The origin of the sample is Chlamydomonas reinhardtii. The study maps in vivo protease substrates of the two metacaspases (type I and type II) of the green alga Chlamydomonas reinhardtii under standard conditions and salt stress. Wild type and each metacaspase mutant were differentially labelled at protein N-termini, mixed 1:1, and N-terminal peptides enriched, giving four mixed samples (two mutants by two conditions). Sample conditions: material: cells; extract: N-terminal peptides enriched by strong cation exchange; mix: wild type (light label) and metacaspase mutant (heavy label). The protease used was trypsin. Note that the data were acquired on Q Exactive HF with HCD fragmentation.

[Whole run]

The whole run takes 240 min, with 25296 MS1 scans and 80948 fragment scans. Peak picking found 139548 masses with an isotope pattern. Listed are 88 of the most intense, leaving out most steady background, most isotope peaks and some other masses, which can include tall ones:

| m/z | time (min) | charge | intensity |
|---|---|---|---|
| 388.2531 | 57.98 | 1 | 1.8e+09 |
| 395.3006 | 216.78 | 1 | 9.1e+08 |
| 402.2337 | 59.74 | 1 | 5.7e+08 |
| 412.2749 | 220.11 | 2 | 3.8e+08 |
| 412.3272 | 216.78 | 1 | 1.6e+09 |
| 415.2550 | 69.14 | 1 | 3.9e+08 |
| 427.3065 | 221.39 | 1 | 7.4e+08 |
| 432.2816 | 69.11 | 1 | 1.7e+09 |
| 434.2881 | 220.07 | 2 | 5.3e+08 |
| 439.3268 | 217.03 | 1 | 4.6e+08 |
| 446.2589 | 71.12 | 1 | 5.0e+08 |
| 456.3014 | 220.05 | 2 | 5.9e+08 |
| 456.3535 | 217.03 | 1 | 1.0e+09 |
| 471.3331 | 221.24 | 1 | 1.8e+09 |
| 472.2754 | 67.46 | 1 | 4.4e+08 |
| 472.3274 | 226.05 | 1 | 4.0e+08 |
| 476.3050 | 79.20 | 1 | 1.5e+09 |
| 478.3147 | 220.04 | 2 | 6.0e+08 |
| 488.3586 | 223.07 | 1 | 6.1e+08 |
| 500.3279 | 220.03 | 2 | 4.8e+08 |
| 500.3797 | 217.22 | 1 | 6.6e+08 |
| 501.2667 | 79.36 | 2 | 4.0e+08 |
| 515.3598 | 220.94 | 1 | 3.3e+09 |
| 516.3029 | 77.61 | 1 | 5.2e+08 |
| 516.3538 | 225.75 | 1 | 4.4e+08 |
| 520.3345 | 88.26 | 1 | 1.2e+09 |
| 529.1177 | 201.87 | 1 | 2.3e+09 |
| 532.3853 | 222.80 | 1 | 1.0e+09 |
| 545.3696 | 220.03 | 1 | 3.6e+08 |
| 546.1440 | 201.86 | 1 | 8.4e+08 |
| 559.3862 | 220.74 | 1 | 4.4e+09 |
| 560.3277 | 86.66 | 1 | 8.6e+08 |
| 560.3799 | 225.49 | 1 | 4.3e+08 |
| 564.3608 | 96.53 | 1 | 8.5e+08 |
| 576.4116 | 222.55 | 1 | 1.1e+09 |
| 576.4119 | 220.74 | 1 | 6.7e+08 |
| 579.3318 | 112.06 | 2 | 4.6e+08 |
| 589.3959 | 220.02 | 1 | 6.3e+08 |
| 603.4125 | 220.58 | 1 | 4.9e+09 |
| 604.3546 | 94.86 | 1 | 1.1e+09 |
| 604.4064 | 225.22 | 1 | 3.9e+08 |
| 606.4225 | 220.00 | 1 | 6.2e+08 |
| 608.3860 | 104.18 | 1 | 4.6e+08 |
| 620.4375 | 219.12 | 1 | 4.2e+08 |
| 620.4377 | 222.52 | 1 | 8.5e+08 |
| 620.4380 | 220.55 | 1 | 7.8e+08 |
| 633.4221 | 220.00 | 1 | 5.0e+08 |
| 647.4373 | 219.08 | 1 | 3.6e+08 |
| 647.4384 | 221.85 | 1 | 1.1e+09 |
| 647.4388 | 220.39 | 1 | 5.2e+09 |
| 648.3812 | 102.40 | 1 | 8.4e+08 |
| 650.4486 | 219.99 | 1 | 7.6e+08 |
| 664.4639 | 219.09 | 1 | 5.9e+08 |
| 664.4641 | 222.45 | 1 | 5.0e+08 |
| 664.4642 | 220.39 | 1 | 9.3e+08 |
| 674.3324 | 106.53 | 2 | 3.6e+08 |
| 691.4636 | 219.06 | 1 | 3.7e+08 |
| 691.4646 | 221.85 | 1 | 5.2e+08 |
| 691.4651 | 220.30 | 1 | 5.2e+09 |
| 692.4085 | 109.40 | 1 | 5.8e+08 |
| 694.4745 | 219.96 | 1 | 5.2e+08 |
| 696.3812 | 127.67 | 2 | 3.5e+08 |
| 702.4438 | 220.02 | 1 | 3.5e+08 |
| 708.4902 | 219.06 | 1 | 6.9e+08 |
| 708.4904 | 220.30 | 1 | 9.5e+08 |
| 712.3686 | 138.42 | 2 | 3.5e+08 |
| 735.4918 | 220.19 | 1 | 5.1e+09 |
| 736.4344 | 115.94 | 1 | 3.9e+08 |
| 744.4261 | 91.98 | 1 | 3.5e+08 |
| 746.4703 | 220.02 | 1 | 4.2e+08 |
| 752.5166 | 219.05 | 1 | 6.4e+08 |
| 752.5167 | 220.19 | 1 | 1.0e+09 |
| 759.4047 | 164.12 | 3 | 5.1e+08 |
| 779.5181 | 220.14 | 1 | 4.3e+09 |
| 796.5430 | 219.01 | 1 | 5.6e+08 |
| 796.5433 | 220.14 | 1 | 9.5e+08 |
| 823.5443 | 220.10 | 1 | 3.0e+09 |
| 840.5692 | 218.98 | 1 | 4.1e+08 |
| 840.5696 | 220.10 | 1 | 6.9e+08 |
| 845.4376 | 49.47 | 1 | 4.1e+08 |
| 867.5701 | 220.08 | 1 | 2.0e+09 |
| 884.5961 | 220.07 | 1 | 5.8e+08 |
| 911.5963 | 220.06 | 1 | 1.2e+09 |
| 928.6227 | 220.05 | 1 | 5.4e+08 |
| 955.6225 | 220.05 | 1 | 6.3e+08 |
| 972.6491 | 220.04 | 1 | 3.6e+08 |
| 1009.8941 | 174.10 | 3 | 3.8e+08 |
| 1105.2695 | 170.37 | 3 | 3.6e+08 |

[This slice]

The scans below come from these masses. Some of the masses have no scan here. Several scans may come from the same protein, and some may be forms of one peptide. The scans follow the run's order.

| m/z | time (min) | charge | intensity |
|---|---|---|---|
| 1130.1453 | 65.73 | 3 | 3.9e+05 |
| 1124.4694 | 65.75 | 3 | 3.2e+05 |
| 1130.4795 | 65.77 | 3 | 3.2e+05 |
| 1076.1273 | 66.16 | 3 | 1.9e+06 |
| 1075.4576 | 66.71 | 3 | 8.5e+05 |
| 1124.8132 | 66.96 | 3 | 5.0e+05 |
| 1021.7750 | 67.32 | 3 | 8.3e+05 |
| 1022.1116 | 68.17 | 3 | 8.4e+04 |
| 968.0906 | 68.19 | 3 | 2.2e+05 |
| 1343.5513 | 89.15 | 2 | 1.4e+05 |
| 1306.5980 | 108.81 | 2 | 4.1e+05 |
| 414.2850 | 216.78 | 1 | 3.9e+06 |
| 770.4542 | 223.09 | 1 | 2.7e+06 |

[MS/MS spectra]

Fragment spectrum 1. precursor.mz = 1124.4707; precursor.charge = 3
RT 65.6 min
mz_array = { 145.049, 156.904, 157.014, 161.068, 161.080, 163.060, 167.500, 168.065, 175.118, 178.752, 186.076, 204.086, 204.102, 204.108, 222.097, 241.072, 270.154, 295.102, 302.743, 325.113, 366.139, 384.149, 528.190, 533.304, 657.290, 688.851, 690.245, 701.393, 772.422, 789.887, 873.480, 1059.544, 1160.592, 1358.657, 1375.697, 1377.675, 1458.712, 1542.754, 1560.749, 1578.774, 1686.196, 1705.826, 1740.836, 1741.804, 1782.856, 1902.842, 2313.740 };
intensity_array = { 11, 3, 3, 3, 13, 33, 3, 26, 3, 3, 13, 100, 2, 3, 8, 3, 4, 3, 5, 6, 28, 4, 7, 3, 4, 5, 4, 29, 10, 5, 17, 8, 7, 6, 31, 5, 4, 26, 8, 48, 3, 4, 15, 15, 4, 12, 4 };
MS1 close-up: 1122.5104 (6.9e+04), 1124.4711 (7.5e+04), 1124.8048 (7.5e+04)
Ions assigned:
m/z 175.12: y1
m/z 533.30: y5
m/z 701.39: y7
m/z 772.42: y8
m/z 873.48: y9
m/z 1059.54: y10
m/z 1160.59: y11
m/z 657.29: b6-18
m/z 168.07: ox HexNAc-2H2O
m/z 186.08: ox HexNAc-H2O
m/z 204.09: ox HexNAc
m/z 366.14: ox HexHexNAc
m/z 528.19: ox Hex2HexNAc
m/z 789.89: Y1^2
m/z 1375.70: Y0
m/z 1578.77: Y1
Plausible peptides: {"NTTWTAPAGTTVR with an N-glycan of about 1996 Da, composition not settled": 0.90}
Source protein: Pherophorin domain-containing protein (CHLRE_06g258800v5, A0A2K3DMI5)

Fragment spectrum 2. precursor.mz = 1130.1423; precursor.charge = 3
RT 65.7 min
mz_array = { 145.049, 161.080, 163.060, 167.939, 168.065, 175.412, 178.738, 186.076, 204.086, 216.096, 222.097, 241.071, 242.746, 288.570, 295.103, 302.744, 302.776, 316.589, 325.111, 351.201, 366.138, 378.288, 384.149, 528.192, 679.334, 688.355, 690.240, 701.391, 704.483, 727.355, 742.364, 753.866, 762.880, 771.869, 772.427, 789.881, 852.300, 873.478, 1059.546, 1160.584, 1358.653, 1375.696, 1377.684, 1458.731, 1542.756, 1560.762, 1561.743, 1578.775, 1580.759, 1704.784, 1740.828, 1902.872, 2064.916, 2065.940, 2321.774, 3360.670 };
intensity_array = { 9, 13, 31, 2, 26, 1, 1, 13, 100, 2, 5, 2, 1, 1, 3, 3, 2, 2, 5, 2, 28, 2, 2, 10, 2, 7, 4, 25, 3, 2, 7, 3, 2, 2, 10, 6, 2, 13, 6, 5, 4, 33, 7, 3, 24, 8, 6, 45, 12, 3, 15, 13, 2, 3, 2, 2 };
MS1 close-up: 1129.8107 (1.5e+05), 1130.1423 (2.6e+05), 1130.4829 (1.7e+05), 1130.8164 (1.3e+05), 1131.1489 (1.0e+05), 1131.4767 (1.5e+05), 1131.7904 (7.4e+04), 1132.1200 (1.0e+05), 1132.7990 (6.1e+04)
Ions assigned:
m/z 701.39: y7
m/z 351.20: y7^2
m/z 772.43: y8
m/z 873.48: y9
m/z 1059.55: y10
m/z 1160.58: y11
m/z 216.10: b2
m/z 168.07: ox HexNAc-2H2O
m/z 186.08: ox HexNAc-H2O
m/z 204.09: ox HexNAc
m/z 366.14: ox HexHexNAc
m/z 528.19: ox Hex2HexNAc
m/z 688.36: Y0^2
m/z 789.88: Y1^2
m/z 1375.70: Y0
m/z 1578.78: Y1
Plausible peptides: {"NTTWTAPAGTTVR, glycosylated (about 2013 Da of glycan, composition uncertain)": 0.90}
Source protein: Pherophorin domain-containing protein (CHLRE_06g258800v5, A0A2K3DMI5)

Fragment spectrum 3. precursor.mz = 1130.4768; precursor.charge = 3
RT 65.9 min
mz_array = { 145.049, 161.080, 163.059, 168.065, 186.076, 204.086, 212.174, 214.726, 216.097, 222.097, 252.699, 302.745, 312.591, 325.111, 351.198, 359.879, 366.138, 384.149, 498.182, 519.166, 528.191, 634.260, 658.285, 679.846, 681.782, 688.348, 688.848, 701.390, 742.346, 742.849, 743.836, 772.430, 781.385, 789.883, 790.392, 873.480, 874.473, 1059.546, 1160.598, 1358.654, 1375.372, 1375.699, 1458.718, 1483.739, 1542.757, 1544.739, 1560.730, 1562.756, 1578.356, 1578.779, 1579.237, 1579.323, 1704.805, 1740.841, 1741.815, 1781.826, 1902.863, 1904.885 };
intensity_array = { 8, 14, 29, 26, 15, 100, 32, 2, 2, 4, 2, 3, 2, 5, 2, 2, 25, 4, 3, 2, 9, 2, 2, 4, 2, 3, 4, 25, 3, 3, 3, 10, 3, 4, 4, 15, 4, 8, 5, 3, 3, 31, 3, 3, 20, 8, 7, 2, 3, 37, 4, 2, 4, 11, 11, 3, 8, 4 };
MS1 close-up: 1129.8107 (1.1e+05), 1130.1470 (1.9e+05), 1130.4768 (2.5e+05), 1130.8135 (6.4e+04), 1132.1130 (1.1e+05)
Ions assigned:
m/z 701.39: y7
m/z 351.20: y7^2
m/z 772.43: y8
m/z 873.48: y9
m/z 1059.55: y10
m/z 1160.60: y11
m/z 216.10: b2
m/z 658.29: b6-17
m/z 168.07: ox HexNAc-2H2O
m/z 186.08: ox HexNAc-H2O
m/z 204.09: ox HexNAc
m/z 366.14: ox HexHexNAc
m/z 528.19: ox Hex2HexNAc
m/z 688.35: Y0^2
m/z 789.88: Y1^2
m/z 1375.70: Y0
m/z 1578.78: Y1
m/z 1781.83: Y2
m/z 688.85: Y0^2+i
m/z 790.39: Y1^2+i
Plausible peptides: {"NTTWTAPAGTTVR carrying about 2013 Da of N-glycan of unsettled composition, taking the precursor as the M+1 isotope peak": 0.90}
Source protein: Pherophorin domain-containing protein (CHLRE_06g258800v5, A0A2K3DMI5)

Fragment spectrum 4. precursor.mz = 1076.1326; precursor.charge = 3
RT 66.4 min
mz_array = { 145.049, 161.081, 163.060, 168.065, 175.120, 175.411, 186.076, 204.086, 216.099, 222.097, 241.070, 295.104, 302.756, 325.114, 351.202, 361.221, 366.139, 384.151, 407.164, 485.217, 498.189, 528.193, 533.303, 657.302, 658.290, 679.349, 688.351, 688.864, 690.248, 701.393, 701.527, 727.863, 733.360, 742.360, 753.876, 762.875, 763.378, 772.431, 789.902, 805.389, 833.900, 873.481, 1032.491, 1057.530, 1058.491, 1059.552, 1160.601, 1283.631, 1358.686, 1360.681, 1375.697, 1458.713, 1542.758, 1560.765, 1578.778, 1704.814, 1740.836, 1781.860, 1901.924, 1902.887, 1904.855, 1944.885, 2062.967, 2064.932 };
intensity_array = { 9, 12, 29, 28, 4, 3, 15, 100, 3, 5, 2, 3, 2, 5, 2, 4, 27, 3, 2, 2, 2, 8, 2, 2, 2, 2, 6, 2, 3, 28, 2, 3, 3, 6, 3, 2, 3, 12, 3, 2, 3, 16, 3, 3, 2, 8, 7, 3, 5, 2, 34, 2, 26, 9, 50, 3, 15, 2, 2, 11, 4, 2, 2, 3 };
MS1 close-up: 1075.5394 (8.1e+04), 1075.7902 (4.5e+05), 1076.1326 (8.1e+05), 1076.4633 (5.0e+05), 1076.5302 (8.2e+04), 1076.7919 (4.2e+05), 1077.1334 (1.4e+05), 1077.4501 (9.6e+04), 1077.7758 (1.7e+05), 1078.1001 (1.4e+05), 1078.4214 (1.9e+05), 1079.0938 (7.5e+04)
Ions assigned:
m/z 175.12: y1
m/z 533.30: y5
m/z 701.39: y7
m/z 351.20: y7^2
m/z 772.43: y8
m/z 873.48: y9
m/z 1059.55: y10
m/z 1160.60: y11
m/z 216.10: b2
m/z 485.22: b4-18
m/z 657.30: b6-18
m/z 658.29: b6-17
m/z 168.07: ox HexNAc-2H2O
m/z 186.08: ox HexNAc-H2O
m/z 204.09: ox HexNAc
m/z 366.14: ox HexHexNAc
m/z 528.19: ox Hex2HexNAc
m/z 688.35: Y0^2
m/z 789.90: Y1^2
m/z 1375.70: Y0
m/z 1578.78: Y1
m/z 1781.86: Y2
Plausible peptides: {"NTTWTAPAGTTVR plus an N-glycan near 1851 Da; its composition is open": 0.90}
Source protein: Pherophorin domain-containing protein (CHLRE_06g258800v5, A0A2K3DMI5)

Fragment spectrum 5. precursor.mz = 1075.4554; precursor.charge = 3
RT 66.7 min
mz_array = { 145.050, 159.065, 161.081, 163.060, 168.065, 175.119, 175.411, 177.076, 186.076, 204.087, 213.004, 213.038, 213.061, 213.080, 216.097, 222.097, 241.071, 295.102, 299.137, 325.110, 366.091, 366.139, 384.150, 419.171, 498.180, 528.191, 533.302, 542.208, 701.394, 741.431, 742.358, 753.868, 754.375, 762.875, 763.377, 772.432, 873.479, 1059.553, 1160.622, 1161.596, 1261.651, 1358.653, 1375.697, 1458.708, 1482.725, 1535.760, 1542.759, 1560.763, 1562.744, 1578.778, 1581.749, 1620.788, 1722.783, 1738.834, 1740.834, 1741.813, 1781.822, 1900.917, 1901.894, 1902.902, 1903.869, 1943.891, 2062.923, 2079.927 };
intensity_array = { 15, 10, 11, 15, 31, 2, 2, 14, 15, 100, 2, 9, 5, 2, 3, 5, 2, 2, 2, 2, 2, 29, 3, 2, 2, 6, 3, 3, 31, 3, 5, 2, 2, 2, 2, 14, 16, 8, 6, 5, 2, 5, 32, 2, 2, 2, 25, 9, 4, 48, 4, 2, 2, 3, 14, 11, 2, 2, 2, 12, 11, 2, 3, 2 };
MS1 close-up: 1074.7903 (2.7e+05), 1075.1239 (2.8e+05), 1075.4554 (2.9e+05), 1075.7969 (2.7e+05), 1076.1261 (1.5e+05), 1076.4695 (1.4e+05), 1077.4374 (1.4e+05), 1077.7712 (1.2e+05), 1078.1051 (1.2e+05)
Ions assigned:
m/z 175.12: y1
m/z 533.30: y5
m/z 701.39: y7
m/z 772.43: y8
m/z 873.48: y9
m/z 1059.55: y10
m/z 1261.65: y12
m/z 216.10: b2
m/z 299.14: b3-18
m/z 168.07: ox HexNAc-2H2O
m/z 186.08: ox HexNAc-H2O
m/z 204.09: ox HexNAc
m/z 366.14: ox HexHexNAc
m/z 528.19: ox Hex2HexNAc
m/z 1375.70: Y0
m/z 1578.78: Y1
m/z 1943.89: Y3
Plausible peptides: {"NTTWTAPAGTTVR, glycosylated (about 1849 Da of glycan, composition uncertain)": 0.90}
Source protein: Pherophorin domain-containing protein (CHLRE_06g258800v5, A0A2K3DMI5)

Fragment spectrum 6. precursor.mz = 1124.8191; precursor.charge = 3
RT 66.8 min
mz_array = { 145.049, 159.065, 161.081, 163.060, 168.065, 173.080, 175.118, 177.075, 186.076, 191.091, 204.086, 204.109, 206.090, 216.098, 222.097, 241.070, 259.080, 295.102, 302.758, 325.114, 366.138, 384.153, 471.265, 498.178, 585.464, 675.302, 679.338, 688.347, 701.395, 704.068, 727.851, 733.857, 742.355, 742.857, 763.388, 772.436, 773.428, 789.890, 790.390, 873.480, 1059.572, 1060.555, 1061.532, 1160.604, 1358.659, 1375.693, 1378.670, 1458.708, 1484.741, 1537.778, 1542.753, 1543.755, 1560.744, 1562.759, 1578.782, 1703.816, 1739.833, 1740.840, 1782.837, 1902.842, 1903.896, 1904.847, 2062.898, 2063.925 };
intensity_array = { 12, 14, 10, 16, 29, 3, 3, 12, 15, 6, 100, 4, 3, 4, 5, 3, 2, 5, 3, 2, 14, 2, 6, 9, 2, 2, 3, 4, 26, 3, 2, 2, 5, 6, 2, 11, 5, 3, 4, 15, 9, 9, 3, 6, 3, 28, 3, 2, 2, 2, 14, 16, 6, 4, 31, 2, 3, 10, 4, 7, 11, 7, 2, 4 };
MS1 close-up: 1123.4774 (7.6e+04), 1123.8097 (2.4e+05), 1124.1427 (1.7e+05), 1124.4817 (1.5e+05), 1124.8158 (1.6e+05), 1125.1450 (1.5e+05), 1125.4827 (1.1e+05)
Ions assigned:
m/z 175.12: y1
m/z 701.40: y7
m/z 772.44: y8
m/z 873.48: y9
m/z 1059.57: y10
m/z 1160.60: y11
m/z 216.10: b2
m/z 675.30: b6
m/z 168.07: ox HexNAc-2H2O
m/z 186.08: ox HexNAc-H2O
m/z 204.09: ox HexNAc
m/z 366.14: ox HexHexNAc
m/z 688.35: Y0^2
m/z 789.89: Y1^2
m/z 1375.69: Y0
m/z 1578.78: Y1
m/z 790.39: Y1^2+i
Plausible peptides: {"NTTWTAPAGTTVR with an N-glycan of about 1997 Da, composition not settled": 0.90}
Source protein: Pherophorin domain-containing protein (CHLRE_06g258800v5, A0A2K3DMI5)

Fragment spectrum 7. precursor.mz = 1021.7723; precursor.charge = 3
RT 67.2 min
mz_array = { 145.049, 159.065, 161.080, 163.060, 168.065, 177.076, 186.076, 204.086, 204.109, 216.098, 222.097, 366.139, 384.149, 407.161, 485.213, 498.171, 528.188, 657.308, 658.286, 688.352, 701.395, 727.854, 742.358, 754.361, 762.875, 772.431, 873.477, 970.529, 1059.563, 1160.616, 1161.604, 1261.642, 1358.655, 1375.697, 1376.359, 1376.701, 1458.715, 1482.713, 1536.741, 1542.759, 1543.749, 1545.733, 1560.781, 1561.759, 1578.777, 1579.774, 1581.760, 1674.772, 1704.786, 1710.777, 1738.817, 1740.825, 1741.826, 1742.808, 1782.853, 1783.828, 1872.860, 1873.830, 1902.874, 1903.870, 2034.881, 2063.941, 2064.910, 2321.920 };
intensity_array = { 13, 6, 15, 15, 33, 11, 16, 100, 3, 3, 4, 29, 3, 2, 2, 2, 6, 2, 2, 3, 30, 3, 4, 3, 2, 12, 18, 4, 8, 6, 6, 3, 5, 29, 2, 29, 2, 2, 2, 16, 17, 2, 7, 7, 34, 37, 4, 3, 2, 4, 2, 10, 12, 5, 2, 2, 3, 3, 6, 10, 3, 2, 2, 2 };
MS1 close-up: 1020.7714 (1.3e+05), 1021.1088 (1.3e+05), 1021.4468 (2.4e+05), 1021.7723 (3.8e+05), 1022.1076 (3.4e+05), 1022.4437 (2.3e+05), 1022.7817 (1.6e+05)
Ions assigned:
m/z 701.40: y7
m/z 772.43: y8
m/z 873.48: y9
m/z 1059.56: y10
m/z 1160.62: y11
m/z 1261.64: y12
m/z 216.10: b2
m/z 485.21: b4-18
m/z 658.29: b6-17
m/z 168.07: ox HexNAc-2H2O
m/z 186.08: ox HexNAc-H2O
m/z 204.09: ox HexNAc
m/z 366.14: ox HexHexNAc
m/z 528.19: ox Hex2HexNAc
m/z 688.35: Y0^2
m/z 1375.70: Y0
m/z 1578.78: Y1
m/z 1376.70: Y0+i
m/z 1579.77: Y1+i
Plausible peptides: {"NTTWTAPAGTTVR plus an N-glycan near 1687 Da; its composition is open, taking the precursor as the M+1 isotope peak": 0.90}
Source protein: Pherophorin domain-containing protein (CHLRE_06g258800v5, A0A2K3DMI5)

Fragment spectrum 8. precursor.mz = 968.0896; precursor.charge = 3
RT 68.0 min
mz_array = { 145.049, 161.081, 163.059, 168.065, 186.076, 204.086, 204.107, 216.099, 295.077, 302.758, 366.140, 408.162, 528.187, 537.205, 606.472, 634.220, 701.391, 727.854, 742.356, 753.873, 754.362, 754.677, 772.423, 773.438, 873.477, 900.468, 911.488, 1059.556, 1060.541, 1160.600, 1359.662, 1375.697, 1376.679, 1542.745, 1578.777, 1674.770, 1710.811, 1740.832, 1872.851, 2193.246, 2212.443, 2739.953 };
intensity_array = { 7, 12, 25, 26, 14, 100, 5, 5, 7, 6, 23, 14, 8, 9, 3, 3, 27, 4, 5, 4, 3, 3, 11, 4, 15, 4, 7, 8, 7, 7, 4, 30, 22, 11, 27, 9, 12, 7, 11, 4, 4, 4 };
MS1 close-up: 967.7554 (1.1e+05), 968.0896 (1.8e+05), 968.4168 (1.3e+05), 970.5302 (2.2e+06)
Ions assigned:
m/z 701.39: y7
m/z 772.42: y8
m/z 873.48: y9
m/z 1059.56: y10
m/z 1160.60: y11
m/z 216.10: b2
m/z 168.07: ox HexNAc-2H2O
m/z 186.08: ox HexNAc-H2O
m/z 204.09: ox HexNAc
m/z 366.14: ox HexHexNAc
m/z 528.19: ox Hex2HexNAc
m/z 1375.70: Y0
m/z 1578.78: Y1
Plausible peptides: {"NTTWTAPAGTTVR carrying about 1525 Da of N-glycan of unsettled composition, taking the precursor as the M+2 isotope peak": 0.90}
Source protein: Pherophorin domain-containing protein (CHLRE_06g258800v5, A0A2K3DMI5)

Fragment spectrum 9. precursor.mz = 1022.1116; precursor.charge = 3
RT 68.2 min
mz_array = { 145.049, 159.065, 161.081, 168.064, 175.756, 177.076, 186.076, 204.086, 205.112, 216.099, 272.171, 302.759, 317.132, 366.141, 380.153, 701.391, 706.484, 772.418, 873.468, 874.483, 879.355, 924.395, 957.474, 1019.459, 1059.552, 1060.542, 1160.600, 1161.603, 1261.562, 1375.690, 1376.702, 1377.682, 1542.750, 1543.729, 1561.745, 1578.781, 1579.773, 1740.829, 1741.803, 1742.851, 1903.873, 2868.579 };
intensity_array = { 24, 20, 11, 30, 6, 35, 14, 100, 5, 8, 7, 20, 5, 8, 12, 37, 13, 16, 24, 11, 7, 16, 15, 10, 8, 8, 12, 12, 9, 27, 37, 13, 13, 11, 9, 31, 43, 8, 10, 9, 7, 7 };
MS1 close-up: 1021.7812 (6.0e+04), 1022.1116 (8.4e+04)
Ions assigned:
m/z 701.39: y7
m/z 772.42: y8
m/z 873.47: y9
m/z 1059.55: y10
m/z 1160.60: y11
m/z 216.10: b2
m/z 168.06: ox HexNAc-2H2O
m/z 186.08: ox HexNAc-H2O
m/z 204.09: ox HexNAc
m/z 366.14: ox HexHexNAc
m/z 1375.69: Y0
m/z 1578.78: Y1
m/z 1161.60: y11+i
m/z 1376.70: Y0+i
m/z 1579.77: Y1+i
Plausible peptides: {"NTTWTAPAGTTVR carrying about 1687 Da of N-glycan of unsettled composition, taking the precursor as the M+2 isotope peak": 0.90}
Source protein: Pherophorin domain-containing protein (CHLRE_06g258800v5, A0A2K3DMI5)

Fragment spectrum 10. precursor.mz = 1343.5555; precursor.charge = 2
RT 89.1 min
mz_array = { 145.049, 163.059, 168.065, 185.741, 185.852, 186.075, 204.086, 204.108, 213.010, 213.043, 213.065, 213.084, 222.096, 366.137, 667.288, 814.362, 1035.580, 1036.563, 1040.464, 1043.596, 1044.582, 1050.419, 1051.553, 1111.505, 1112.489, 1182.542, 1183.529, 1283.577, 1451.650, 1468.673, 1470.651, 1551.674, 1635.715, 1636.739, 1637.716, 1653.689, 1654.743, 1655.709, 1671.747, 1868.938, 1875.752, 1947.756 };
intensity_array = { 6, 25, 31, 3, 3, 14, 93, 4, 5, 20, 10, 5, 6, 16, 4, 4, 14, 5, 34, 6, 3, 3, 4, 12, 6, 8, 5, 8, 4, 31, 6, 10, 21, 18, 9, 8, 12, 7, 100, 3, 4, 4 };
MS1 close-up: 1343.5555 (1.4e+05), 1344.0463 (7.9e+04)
Ions assigned:
m/z 814.36: y6
m/z 1040.46: y8
m/z 1111.51: y9
m/z 1182.54: y10
m/z 1283.58: y11
m/z 168.07: ox HexNAc-2H2O
m/z 186.08: ox HexNAc-H2O
m/z 204.09: ox HexNAc
m/z 366.14: ox HexHexNAc
m/z 1468.67: Y0
m/z 1671.75: Y1
Plausible peptides: {"N[+1216.4229]ATAAPEFFSEER as its M+1 isotope": 0.90}
Source protein: Peptidase M28 domain-containing protein (CHLRE_02g108100v5, A0A2K3E2Q6)

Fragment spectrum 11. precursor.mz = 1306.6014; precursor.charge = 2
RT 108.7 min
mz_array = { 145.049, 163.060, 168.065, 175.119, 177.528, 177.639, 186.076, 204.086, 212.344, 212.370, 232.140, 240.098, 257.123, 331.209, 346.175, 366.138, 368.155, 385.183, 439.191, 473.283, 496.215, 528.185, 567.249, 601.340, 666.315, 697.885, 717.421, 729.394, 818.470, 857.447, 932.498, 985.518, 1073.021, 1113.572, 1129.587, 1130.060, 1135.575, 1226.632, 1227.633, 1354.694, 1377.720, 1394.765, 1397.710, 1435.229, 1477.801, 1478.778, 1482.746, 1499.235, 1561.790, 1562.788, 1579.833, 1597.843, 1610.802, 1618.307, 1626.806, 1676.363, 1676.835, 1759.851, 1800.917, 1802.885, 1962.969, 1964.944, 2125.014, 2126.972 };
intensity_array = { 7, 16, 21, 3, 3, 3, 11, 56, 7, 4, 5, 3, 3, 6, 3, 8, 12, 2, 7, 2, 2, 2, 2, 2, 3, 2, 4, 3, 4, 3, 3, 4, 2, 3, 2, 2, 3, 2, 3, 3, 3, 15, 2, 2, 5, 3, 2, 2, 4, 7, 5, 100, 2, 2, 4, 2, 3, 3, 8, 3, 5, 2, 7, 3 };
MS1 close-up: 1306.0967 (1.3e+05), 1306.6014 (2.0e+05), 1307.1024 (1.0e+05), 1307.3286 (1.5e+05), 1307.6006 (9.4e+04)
Ions assigned:
m/z 175.12: y1
m/z 331.21: y3
m/z 717.42: y7
m/z 818.47: y8
m/z 932.50: y9
m/z 346.18: b3-18
m/z 168.07: ox HexNAc-2H2O
m/z 186.08: ox HexNAc-H2O
m/z 204.09: ox HexNAc
m/z 366.14: ox HexHexNAc
m/z 528.19: ox Hex2HexNAc
m/z 697.89: Y0^2
m/z 1394.77: Y0
m/z 1597.84: Y1
m/z 1800.92: Y2
m/z 1962.97: Y3
m/z 2125.01: Y4
Plausible peptides: {"LSYVN[+1216.4229]TSSLVGVR as its M+1 isotope": 0.90}
Source protein: Pherophorin domain-containing protein (CHLRE_11g468359v5, A0A2K3D849)

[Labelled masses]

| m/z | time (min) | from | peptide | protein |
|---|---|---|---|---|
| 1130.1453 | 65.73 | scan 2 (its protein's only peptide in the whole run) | NTTWTAPAGTTVR with an N-glycan of about 2013 Da, composition not settled | Pherophorin domain-containing protein (A0A2K3DMI5) (rests on one peptide) |
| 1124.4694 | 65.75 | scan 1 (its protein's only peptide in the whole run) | NTTWTAPAGTTVR plus an N-glycan near 1996 Da; its composition is open | Pherophorin domain-containing protein (A0A2K3DMI5) (rests on one peptide) |
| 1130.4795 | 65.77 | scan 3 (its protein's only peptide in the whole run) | NTTWTAPAGTTVR plus an N-glycan near 2013 Da; its composition is open, taking the precursor as the M+1 isotope peak | Pherophorin domain-containing protein (A0A2K3DMI5) (rests on one peptide) |
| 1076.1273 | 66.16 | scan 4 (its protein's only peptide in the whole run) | NTTWTAPAGTTVR with an N-glycan of about 1851 Da, composition not settled | Pherophorin domain-containing protein (A0A2K3DMI5) (rests on one peptide) |
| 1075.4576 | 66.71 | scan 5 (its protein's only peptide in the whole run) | NTTWTAPAGTTVR, glycosylated (about 1849 Da of glycan, composition uncertain) | Pherophorin domain-containing protein (A0A2K3DMI5) (rests on one peptide) |
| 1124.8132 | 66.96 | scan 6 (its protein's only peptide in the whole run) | NTTWTAPAGTTVR carrying about 1997 Da of N-glycan of unsettled composition | Pherophorin domain-containing protein (A0A2K3DMI5) (rests on one peptide) |
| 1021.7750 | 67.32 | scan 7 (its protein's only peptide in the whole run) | NTTWTAPAGTTVR, glycosylated (about 1687 Da of glycan, composition uncertain), taking the precursor as the M+1 isotope peak | Pherophorin domain-containing protein (A0A2K3DMI5) (rests on one peptide) |
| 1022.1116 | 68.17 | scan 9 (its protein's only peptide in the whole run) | NTTWTAPAGTTVR carrying about 1687 Da of N-glycan of unsettled composition, taking the precursor as the M+2 isotope peak | Pherophorin domain-containing protein (A0A2K3DMI5) (rests on one peptide) |
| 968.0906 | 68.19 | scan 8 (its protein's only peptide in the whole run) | NTTWTAPAGTTVR with an N-glycan of about 1525 Da, composition not settled, taking the precursor as the M+2 isotope peak | Pherophorin domain-containing protein (A0A2K3DMI5) (rests on one peptide) |
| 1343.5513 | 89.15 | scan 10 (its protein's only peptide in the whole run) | N[+1216.4229]ATAAPEFFSEER as its M+1 isotope | Peptidase M28 domain-containing protein (A0A2K3E2Q6) (rests on one peptide) |
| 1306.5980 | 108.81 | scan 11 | LSYVN[+1216.4229]TSSLVGVR as its M+1 isotope | Pherophorin domain-containing protein (A0A2K3D849) |
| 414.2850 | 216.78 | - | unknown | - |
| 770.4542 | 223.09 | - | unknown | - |